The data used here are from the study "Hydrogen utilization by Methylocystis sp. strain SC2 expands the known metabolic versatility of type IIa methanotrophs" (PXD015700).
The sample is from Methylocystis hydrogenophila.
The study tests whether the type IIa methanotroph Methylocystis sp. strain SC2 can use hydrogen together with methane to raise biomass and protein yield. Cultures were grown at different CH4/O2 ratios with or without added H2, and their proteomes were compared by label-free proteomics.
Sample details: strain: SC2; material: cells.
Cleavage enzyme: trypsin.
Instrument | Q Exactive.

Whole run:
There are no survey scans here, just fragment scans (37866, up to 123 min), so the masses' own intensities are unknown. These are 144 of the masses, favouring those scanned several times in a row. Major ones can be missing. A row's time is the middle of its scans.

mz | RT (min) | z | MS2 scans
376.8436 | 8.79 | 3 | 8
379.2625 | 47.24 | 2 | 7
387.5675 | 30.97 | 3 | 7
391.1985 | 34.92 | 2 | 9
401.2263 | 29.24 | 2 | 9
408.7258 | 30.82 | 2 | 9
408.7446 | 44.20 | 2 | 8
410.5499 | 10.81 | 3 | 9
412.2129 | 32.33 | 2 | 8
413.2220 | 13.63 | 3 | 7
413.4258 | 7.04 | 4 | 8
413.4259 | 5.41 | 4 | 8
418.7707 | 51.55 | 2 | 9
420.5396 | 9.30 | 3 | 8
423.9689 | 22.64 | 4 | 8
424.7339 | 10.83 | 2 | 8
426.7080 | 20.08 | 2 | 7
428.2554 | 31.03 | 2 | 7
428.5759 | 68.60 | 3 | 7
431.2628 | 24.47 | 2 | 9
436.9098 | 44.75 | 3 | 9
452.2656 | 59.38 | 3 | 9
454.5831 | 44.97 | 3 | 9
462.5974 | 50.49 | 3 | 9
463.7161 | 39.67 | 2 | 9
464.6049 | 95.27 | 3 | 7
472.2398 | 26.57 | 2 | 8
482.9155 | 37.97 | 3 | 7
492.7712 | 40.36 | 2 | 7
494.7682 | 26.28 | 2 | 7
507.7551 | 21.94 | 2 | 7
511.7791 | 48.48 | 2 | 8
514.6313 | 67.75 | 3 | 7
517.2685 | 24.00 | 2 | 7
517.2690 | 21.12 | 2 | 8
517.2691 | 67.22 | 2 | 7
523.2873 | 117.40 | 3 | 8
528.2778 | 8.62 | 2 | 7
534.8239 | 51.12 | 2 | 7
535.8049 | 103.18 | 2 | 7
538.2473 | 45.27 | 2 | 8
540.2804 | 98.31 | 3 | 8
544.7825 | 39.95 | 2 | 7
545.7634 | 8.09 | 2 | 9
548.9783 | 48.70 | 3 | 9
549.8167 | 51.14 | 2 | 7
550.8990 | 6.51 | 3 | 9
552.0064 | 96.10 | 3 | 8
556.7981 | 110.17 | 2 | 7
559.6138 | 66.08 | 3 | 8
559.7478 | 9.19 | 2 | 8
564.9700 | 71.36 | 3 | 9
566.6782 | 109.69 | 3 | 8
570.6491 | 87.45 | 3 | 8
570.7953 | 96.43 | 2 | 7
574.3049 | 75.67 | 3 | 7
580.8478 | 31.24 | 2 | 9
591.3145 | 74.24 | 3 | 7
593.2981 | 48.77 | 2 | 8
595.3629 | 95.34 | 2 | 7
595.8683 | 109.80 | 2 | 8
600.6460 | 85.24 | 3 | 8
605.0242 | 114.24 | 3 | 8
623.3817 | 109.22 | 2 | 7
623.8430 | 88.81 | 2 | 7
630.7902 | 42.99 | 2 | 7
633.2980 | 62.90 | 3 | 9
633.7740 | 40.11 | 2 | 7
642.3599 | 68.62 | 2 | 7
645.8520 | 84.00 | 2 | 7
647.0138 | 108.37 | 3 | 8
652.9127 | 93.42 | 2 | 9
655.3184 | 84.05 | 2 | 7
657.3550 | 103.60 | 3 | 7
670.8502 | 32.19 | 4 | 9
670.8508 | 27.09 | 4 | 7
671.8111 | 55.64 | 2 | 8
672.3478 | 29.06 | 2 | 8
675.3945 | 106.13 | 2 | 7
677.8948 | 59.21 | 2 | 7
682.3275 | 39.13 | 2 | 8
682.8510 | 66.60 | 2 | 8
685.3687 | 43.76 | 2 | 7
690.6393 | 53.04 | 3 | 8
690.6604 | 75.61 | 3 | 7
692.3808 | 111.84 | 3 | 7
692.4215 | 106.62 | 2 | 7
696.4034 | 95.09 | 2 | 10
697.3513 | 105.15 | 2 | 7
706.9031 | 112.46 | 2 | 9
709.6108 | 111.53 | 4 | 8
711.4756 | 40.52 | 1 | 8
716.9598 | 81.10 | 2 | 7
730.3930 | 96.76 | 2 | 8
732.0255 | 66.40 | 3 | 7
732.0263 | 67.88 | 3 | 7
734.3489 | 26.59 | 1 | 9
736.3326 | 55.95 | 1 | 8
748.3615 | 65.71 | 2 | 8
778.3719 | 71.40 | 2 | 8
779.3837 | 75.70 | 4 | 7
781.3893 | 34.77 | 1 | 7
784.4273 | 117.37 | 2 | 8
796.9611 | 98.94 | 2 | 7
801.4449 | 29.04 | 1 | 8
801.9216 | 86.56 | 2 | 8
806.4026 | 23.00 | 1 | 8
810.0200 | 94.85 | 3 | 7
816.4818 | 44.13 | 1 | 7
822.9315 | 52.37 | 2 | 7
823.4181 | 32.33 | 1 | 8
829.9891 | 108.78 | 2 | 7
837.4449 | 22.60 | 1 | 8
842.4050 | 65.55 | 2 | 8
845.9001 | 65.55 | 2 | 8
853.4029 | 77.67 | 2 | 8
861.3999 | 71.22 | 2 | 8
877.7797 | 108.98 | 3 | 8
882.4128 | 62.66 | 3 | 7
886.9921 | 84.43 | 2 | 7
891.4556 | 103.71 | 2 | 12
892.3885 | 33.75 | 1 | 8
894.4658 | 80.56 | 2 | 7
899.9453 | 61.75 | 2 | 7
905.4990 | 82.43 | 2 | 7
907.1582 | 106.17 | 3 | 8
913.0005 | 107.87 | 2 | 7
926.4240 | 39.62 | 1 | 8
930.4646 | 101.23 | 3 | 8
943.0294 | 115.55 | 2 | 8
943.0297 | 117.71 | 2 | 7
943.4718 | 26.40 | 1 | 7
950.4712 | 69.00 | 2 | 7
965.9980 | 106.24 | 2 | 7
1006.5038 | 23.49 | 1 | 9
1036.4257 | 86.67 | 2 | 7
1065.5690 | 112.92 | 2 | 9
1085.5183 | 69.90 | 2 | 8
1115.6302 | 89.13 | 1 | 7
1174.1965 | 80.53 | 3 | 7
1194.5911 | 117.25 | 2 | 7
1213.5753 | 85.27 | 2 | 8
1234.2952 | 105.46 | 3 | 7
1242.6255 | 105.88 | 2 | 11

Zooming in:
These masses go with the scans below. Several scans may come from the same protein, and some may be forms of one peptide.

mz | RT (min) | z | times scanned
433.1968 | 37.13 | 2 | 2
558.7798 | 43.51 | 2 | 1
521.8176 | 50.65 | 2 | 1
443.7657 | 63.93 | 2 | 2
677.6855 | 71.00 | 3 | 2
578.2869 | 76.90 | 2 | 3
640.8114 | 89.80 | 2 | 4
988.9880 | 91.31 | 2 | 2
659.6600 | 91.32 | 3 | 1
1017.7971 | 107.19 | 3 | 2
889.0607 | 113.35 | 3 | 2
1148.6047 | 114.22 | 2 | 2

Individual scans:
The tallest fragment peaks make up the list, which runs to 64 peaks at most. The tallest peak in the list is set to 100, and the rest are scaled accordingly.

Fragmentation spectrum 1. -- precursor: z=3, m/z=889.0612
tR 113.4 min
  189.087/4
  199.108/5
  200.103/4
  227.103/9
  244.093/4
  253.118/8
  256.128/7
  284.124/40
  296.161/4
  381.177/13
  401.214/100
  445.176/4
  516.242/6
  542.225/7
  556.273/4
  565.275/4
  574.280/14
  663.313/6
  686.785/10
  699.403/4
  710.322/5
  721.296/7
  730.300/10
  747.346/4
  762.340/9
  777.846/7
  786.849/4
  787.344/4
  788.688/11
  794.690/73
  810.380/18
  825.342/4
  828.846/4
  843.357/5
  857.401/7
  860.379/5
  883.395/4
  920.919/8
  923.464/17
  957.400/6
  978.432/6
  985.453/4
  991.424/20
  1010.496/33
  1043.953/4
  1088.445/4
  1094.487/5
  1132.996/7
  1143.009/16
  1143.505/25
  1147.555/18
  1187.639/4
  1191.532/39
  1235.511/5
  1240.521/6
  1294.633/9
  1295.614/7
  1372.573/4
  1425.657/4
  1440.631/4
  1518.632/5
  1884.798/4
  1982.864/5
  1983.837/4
Matched peaks:
401.214  y3
794.690  y20^3
284.124  b3
1191.532  y20^2
1010.496  y8
1143.505  y19^2 13C
1147.555  y9
810.380  y6
923.464  y7
1143.009  y19^2
574.280  y9^2
381.177  b4
227.103  internal EP
1294.633  y10
920.919  y15^2
256.128  a3
542.225  internal PPTMD
1132.996  b20^2
978.432  y16^2
663.313  y5
516.242  y4
1240.521  b12
1518.632  b14
710.322  b7
199.108  internal PT
1094.487  y18^2
1043.953  y17^2
565.275  y9-H2O^2
883.395  precursor-NH3^3
1425.657  y11
296.161  internal PPT
244.093  internal EN
445.176  internal PTMD
825.342  b8
Candidates, best first:
#1 PGEPPTMDTAENMFHSLFFDPER: 99%
From: DNA-directed RNA polymerase subunit beta (rpoB, A0ABX6EIZ4, Methylocystis rosea)

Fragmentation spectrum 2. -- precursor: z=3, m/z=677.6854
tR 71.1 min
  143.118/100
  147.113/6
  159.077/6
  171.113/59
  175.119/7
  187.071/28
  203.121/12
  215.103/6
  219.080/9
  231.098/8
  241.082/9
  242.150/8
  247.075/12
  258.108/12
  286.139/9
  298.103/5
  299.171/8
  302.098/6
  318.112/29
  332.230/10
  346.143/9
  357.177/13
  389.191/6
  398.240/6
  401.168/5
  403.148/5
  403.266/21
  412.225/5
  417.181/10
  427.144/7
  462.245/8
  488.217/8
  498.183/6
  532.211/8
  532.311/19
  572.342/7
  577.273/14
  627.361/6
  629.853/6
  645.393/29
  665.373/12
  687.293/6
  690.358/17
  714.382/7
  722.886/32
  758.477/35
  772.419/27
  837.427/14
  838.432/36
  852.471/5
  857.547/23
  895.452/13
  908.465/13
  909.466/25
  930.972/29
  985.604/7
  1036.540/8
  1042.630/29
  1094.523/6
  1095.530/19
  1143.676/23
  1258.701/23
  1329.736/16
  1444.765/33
Matched peaks:
143.118  a2
171.113  b2
758.477  y7
1444.765  y14
722.886  y14^2
1042.630  y10
318.112  internal ADM
930.972  y18^2
645.393  y6
187.071  internal AD
772.419  y15^2
857.547  y8
1143.676  y11
1258.701  y12
403.266  y4
532.311  y5
1329.736  y13
357.177  b4
895.452  y17^2
665.373  y13^2
258.108  internal EAG
247.075  internal DM
417.181  internal VADM
332.230  y3
346.143  internal DMV
286.139  internal VAD
219.080  internal DM-CO
242.150  b3
488.217  b5
572.342  y11^2
985.604  y9
159.077  internal TG
398.240  internal GQVI
302.098  internal DAD
215.103  internal VD
629.853  y12^2
147.113  y1
401.168  internal VDAD
403.148  internal DADT
Candidates, best first:
#1 AVADMVDADTGQVILEAGKK: 99%
From: DNA-directed RNA polymerase subunit beta (rpoB, A0ABX6EIZ4, Methylocystis rosea)

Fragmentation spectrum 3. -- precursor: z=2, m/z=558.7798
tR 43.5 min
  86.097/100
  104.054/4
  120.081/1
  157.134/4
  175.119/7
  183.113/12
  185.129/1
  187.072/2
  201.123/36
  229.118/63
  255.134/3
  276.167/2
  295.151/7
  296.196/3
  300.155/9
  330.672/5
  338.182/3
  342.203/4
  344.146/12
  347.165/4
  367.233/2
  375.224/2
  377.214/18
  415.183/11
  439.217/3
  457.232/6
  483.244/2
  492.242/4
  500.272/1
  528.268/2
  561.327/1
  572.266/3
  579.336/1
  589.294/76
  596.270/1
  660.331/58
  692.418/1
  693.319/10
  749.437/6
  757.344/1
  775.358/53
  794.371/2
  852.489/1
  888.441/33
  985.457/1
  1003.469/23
Matched peaks:
86.097  L/I immonium
589.294  y5
229.118  b2
660.331  y6
775.358  y7
201.123  a2
888.441  y8
1003.469  y9
377.214  y3
344.146  internal DLD
415.183  internal DLDA
300.155  internal LDA
295.151  y5^2
175.119  y1
457.232  b4
330.672  y6^2
492.242  y4
342.203  b3
572.266  y5-NH3
439.217  b4-H2O
276.167  y2
528.268  b5
187.072  internal DA
757.344  y7-H2O
985.457  y9-H2O
500.272  a5
Candidates, best first:
#1 LDLDAPDTTR: 99%
From: DNA-directed RNA polymerase subunit beta (rpoB, A0ABX6EIZ4, Methylocystis rosea)
Probable co-eluting peptide: RHLATLGMTPEEYR, charge 3, m/z 558.62; its peaks: y2 338.182, b5 579.336, y4 596.270, b6 692.418, y5 693.319, b7 749.437, y6 794.371

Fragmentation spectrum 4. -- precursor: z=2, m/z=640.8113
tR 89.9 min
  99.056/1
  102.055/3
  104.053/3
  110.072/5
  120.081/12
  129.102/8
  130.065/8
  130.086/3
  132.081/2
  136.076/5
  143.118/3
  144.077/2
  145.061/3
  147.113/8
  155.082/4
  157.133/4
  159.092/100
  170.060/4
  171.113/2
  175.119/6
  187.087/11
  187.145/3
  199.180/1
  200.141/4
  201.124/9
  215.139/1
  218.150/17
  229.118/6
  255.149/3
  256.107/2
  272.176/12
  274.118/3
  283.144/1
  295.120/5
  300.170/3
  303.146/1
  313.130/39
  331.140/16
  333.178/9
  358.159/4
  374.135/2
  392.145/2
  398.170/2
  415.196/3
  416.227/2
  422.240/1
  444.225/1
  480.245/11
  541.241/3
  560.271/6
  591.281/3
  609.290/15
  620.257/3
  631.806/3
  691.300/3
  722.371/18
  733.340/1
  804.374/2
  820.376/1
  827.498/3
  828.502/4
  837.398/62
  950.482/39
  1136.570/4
Matched peaks:
159.092  W immonium
837.398  y7
950.482  y8
313.130  b3-H2O
722.371  y6
218.150  y2
331.140  b3
609.290  y5
120.081  F immonium
272.176  internal WL-CO
480.245  y4
201.124  y2-NH3
333.178  y3
129.102  y1-H2O
147.113  y1
560.271  y9-NH3^2
229.118  internal LD
1136.570  y9
358.159  internal DIE
200.141  y2-H2O
591.281  y5-H2O
274.118  internal SW
130.086  y1-NH3
415.196  internal WLD
145.061  b2
300.170  internal WL
631.806  precursor-H2O^2
541.241  b5-H2O
102.055  E immonium
256.107  internal SW-H2O
416.227  a4
374.135  internal EFD-H2O
392.145  internal EFD
303.146  a3
820.376  y7-NH3
444.225  b4
Candidates, best first:
#1 GSWLDIEFDAK: 99%
From: DNA-directed RNA polymerase subunit beta (rpoB, A0ABX6EIZ4, Methylocystis rosea)

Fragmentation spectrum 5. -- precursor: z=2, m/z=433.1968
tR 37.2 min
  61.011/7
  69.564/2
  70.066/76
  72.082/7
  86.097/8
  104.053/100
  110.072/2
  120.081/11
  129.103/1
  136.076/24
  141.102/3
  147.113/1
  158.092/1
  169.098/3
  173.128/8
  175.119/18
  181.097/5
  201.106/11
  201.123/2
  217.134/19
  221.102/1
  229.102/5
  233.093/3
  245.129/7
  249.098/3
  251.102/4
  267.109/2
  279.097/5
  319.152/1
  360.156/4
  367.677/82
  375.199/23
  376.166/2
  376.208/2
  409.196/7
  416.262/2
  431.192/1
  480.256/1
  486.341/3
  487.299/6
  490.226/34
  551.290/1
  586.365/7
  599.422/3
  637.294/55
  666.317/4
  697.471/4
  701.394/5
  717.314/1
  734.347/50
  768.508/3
Matched peaks:
104.053  M immonium
367.677  y6^2
70.066  P immonium
637.294  y5
734.347  y6
490.226  y4
375.199  y3
217.134  internal PF-CO
175.119  y1
120.081  F immonium
201.106  a2
245.129  internal PF
229.102  b2
360.156  internal PFD
376.166  b3
158.092  y1-NH3
431.192  internal PFDA
319.152  y5^2
717.314  y6-NH3
Candidates, best first:
#1 MPFDAER: 99%
From: DNA-directed RNA polymerase subunit beta (rpoB, A0ABX6EIZ4, Methylocystis rosea)

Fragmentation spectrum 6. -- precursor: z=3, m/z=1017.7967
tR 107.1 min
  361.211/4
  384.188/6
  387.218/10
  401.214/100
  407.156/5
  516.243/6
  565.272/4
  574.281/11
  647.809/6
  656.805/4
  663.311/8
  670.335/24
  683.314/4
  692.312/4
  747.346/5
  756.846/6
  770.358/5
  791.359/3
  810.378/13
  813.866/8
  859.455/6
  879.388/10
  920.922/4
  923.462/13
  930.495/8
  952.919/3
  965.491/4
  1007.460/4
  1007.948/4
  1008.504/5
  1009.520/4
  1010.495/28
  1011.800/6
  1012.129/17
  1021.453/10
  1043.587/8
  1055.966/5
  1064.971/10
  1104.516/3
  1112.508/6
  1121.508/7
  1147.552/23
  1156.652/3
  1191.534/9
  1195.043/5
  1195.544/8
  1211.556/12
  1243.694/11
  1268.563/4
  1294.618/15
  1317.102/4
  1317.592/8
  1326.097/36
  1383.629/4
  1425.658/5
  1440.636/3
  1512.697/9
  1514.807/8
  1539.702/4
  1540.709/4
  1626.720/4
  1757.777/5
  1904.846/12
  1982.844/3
Relative to scan 1, this peptide measures about 386.21 Da heavier. Recurring here: scan 1's y7, y8, y9, y9^2, y10, y11, y15^2 and y20^2. Shifted by that mass, divided by the ion's charge: that scan's b3 to 670.335 (b6 here), b8 to 1211.556 (b11 here), b12 to 1626.720 (b15 here), b14 to 1904.846 (b17 here), b20^2 to 1326.097 (b23^2 here).
Matched peaks:
401.214  y3
1326.097  b23^2
1010.495  y8
670.335  b6
1147.552  y9
1012.129  precursor-NH3^3
1294.618  y10
923.462  y7
810.378  y6
1904.846  b17
1211.556  b11
574.281  y9^2
387.218  b3
1021.453  b18^2
1064.971  b19^2
879.388  b16^2
1512.697  b14
1191.534  y20^2
813.866  b15^2
1195.544  b21^2 13C
663.311  y5
1317.592  b23-NH3^2
1121.508  b20^2
1011.800  precursor-H2O^3
1112.508  b20-H2O^2
384.188  y3-NH3
756.846  b14^2
647.809  y10^2
516.243  y4
770.358  y12^2
1195.043  b21^2
1055.966  b19-H2O^2
1425.658  y11
1757.777  b16
920.922  y15^2
656.805  b12^2
1383.629  b13
1626.720  b15
683.314  b13-H2O^2
965.491  b9
1268.563  b22^2
1540.709  y12 13C
565.272  y9-H2O^2
1317.102  b23-H2O^2
1539.702  y12
952.919  b17^2
Candidates, best first:
#1 VMRPGEPPTMDTAENMFHSLFFDPER: 99%
From: DNA-directed RNA polymerase subunit beta (rpoB, A0ABX6EIZ4, Methylocystis rosea)

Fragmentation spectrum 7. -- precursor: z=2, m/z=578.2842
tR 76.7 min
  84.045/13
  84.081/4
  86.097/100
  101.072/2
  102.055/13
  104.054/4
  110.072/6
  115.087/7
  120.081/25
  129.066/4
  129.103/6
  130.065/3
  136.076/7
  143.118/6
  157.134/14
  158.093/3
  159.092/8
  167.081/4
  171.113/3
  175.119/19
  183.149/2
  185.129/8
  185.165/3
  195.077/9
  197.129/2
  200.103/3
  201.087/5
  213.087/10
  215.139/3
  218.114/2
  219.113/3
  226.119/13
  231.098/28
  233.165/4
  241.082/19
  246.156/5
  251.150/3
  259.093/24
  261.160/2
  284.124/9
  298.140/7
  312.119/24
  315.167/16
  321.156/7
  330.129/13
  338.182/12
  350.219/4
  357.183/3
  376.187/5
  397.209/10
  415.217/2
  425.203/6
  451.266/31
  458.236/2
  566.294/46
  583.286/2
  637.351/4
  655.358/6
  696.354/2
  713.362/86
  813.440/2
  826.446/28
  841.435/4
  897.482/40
Matched peaks:
86.097  L/I immonium
713.362  y5
566.294  y4
897.482  y7
451.266  y3
231.098  a2
826.446  y6
120.081  F immonium
259.093  b2
312.119  b3-H2O
241.082  b2-H2O
175.119  y1
157.134  internal AL-CO
84.045  E-H2O immonium
330.129  b3
102.055  a1
338.182  y2
185.129  internal AL
136.076  Y immonium
321.156  y2-NH3
425.203  b4-H2O
376.187  internal LFD
201.087  internal EA
233.165  internal LF-CO
357.183  y5^2
158.093  y1-NH3
261.160  internal LF
Candidates, best first:
#1 EEALFDIYR: 90%
From: DNA-directed RNA polymerase subunit beta (rpoB, A0ABX6EIZ4, Methylocystis rosea)

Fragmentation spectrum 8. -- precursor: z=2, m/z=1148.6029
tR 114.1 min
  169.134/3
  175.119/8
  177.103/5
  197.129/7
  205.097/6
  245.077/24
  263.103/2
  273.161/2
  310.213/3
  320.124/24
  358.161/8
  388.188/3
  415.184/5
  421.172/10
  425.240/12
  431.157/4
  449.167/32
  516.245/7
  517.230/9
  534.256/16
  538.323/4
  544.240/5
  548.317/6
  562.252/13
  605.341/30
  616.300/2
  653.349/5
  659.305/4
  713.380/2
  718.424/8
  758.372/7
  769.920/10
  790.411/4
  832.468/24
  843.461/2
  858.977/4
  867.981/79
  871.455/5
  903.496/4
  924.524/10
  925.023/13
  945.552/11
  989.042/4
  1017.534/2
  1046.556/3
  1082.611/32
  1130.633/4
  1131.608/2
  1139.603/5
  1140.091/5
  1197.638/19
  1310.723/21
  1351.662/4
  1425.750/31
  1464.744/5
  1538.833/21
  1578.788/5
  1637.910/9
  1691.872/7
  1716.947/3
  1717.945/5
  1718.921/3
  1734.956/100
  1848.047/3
Matched peaks:
1734.956  y15
867.981  y15^2
449.167  b4
1082.611  y9
1425.750  y12
605.341  y5
832.468  y7
320.124  b3
245.077  internal DE
1538.833  y13
1310.723  y11
1197.638  y10
534.256  a5
925.023  y16^2 13C
562.252  b5
425.240  internal PVLD
945.552  y8
421.172  a4
924.524  y16^2
769.920  y13^2
1637.910  y14
358.161  internal DEL
175.119  y1
718.424  y6
758.372  b7
1691.872  b15
197.129  internal PV
548.317  y4
205.097  b2
177.103  a2
1717.945  y15-H2O 13C
1464.744  b13
1140.091  precursor-NH3^2
1139.603  precursor-H2O^2
653.349  internal PVLDID
871.455  b8
1578.788  b14
544.240  b5-H2O
989.042  y17^2
538.323  internal PVLDI
431.157  b4-H2O
1351.662  b12
858.977  y15-H2O^2
659.305  b6
169.134  internal PV-CO
310.213  internal LPV
1716.947  y15-H2O
1046.556  y18^2
1848.047  y16
713.380  y12^2
843.461  a8
263.103  internal FD
Candidates, best first:
#1 GFDELPVLDIDHINIGPYIR: 99%
From: DNA-directed RNA polymerase subunit beta (rpoB, A0ABX6EIZ4, Methylocystis rosea)

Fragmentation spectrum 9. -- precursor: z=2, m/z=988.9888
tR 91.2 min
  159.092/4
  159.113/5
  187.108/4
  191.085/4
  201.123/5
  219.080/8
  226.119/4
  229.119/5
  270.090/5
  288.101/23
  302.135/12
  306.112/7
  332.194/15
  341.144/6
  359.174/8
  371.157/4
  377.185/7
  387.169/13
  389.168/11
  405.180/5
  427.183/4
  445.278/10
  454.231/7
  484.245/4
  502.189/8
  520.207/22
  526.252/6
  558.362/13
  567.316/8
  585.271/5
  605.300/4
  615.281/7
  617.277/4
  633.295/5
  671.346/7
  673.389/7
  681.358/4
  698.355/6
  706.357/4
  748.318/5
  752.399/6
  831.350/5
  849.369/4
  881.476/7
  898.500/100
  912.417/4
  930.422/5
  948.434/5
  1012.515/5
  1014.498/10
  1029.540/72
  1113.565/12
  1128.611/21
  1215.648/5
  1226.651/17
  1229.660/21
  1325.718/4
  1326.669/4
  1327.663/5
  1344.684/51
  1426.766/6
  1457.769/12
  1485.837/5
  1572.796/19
Matched peaks:
898.500  y8
1029.540  y9
1344.684  y12
288.101  b3-H2O
520.207  b5
1128.611  y10
1229.660  y11
1572.796  y14
332.194  y3
558.362  y5
387.169  b4-H2O
302.135  internal SVD
1457.769  y13
389.168  internal SSVD
445.278  y4
567.316  internal PQDLI
219.080  b2
377.185  a4
673.389  y6
454.231  internal PQDL
881.476  y8-NH3
615.281  b6-H2O
306.112  b3
341.144  internal PQD
201.123  y2-NH3
229.119  internal DI
930.422  b9-H2O
1327.663  y12-NH3
633.295  b6
831.350  b8-H2O
1012.515  y9-NH3
159.113  internal SV-CO
405.180  b4
748.318  b7
948.434  b9
226.119  internal PQ
605.300  a6
1326.669  y12-H2O
681.358  internal PQDLIN
187.108  internal SV
191.085  a2
849.369  b8
Candidates, best first:
#1 MSSVDIDTVMPQDLINAK: 99%
From: DNA-directed RNA polymerase subunit beta (rpoB, A0ABX6EIZ4, Methylocystis rosea)

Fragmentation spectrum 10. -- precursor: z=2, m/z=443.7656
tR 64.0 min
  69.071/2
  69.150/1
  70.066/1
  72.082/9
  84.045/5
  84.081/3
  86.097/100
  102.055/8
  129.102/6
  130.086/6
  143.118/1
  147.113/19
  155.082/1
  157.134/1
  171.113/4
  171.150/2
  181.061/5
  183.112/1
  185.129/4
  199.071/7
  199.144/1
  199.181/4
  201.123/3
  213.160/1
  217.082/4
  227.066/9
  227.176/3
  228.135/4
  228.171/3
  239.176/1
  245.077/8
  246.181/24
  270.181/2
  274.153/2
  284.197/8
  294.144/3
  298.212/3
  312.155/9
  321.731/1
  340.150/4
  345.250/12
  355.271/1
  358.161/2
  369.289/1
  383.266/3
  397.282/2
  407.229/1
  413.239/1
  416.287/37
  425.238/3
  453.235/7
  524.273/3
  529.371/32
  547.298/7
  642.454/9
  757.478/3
Matched peaks:
86.097  L/I immonium
416.287  y4
529.371  y5
246.181  y2
147.113  y1
345.250  y3
72.082  V immonium
642.454  y6
227.066  b2-H2O
245.077  b2
284.197  internal LAV
102.055  a1
453.235  b4-H2O
129.102  y1-H2O
130.086  y1-NH3
84.045  E-H2O immonium
217.082  a2
340.150  b3-H2O
171.113  internal AV
185.129  internal LA
199.181  internal IL-CO
524.273  b5-H2O
228.171  y2-H2O
84.081  K-NH3 immonium
383.266  internal LAVV
298.212  internal ILA
227.176  internal IL
757.478  y7
270.181  internal AVV
358.161  b3
171.150  internal VV-CO
397.282  internal ILAV
157.134  internal LA-CO
321.731  y6^2
199.144  internal VV
143.118  internal AV-CO
413.239  internal DILA
Candidates, best first:
#1 EDILAVVK: 99%
From: DNA-directed RNA polymerase subunit beta (rpoB, A0ABX6EIZ4, Methylocystis rosea)

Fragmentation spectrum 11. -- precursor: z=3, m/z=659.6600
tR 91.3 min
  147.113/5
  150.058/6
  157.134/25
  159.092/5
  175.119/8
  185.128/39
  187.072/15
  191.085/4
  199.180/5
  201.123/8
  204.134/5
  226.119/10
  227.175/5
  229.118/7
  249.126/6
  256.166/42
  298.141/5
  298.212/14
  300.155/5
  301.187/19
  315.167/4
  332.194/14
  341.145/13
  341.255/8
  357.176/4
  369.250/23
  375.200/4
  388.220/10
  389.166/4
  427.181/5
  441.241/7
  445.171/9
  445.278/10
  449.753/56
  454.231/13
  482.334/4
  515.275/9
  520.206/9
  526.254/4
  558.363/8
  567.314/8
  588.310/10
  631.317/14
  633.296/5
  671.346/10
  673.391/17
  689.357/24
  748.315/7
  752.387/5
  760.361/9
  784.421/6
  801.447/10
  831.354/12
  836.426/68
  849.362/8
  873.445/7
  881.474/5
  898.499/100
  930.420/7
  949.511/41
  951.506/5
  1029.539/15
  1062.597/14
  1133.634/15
Same neutral mass as scan 9, in a different charge state and at about the same time. Shared peaks include scan 9's b7, b8, y3, y4, y5, y6, y8 and y9.
Matched peaks:
898.499  y8
836.426  y15^2
449.753  y8^2
673.391  y6
1029.539  y9
332.194  y3
341.145  internal PQD
454.231  internal PQDL
831.354  b8-H2O
801.447  y7
226.119  internal PQ
445.278  y4
520.206  b5
515.275  y9^2
201.123  y2-NH3
558.363  y5
567.314  internal PQDLI
849.362  b8
748.315  b7
930.420  b9-H2O
229.118  internal DI
441.241  y8-NH3^2
784.421  y7-NH3
147.113  y1
633.296  b6
227.175  internal LI
199.180  internal LI-CO
881.474  y8-NH3
191.085  a2
315.167  y3-NH3
357.176  internal QDL
389.166  internal SSVD
Candidates, best first:
#1 MSSVDIDTVMPQDLINAK: 99%
From: DNA-directed RNA polymerase subunit beta (rpoB, A0ABX6EIZ4, Methylocystis rosea)

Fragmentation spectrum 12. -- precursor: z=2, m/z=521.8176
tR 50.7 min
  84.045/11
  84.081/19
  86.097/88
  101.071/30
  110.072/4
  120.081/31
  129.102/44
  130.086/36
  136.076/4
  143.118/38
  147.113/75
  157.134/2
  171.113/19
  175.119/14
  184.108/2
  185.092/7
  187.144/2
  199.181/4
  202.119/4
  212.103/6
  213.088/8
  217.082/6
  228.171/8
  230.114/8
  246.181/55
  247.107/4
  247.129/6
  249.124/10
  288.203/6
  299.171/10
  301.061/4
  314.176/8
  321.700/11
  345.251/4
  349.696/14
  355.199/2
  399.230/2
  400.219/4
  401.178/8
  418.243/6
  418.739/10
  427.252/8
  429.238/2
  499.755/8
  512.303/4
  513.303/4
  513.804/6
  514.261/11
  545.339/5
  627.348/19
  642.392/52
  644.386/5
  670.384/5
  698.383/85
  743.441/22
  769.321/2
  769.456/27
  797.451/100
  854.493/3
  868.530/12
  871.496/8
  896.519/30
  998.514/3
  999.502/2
Relative to scan 10, the neutral mass is about 156.10 Da heavier. Recurring here: that scan's y1, y2 and y3. Shifted by that mass: scan 10's b2 to 401.178 (b3 here), b3 to 514.261 (b4 here).
Matched peaks:
797.451  b7
86.097  L/I immonium
698.383  b6
147.113  y1
246.181  y2
129.102  y1-H2O
143.118  internal AV-CO
130.086  y1-NH3
896.519  b8
769.456  a7
84.081  K-NH3 immonium
627.348  b5
171.113  internal AV
349.696  b6^2
868.530  a8
84.045  E-H2O immonium
514.261  b4
249.124  b4-NH3^2
228.171  y2-H2O
314.176  b5^2
401.178  b3
670.384  a6
513.303  precursor-NH3^2
345.251  y3
399.230  b7^2
Candidates, best first:
#1 REDILAVVK: 99%
From: DNA-directed RNA polymerase subunit beta (rpoB, A0ABX6EIZ4, Methylocystis rosea)

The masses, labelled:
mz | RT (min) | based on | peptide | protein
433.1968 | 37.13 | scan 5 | MPFDAER | rpoB
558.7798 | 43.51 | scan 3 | LDLDAPDTTR | rpoB
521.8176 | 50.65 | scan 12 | REDILAVVK | rpoB
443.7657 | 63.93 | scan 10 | EDILAVVK | rpoB
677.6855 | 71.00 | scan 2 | AVADMVDADTGQVILEAGKK | rpoB
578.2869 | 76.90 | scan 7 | EEALFDIYR | rpoB
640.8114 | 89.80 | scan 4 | GSWLDIEFDAK | rpoB
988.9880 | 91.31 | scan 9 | MSSVDIDTVMPQDLINAK | rpoB
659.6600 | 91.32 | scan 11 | MSSVDIDTVMPQDLINAK | rpoB
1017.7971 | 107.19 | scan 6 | VMRPGEPPTMDTAENMFHSLFFDPER | rpoB
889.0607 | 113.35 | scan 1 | PGEPPTMDTAENMFHSLFFDPER | rpoB
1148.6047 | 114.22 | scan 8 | GFDELPVLDIDHINIGPYIR | rpoB

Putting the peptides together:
- Scans 1, 2, 3, 4, 5, 6, 7, 8, 9, 10, 11 and 12: 11 peptides of DNA-directed RNA polymerase subunit beta (rpoB, A0ABX6EIZ4, Methylocystis rosea). These scans cover residues 191-201, 249-255, 261-280, 341-360, 372-406, 421-430, 434-442 and 491-508 of its 1378 residues.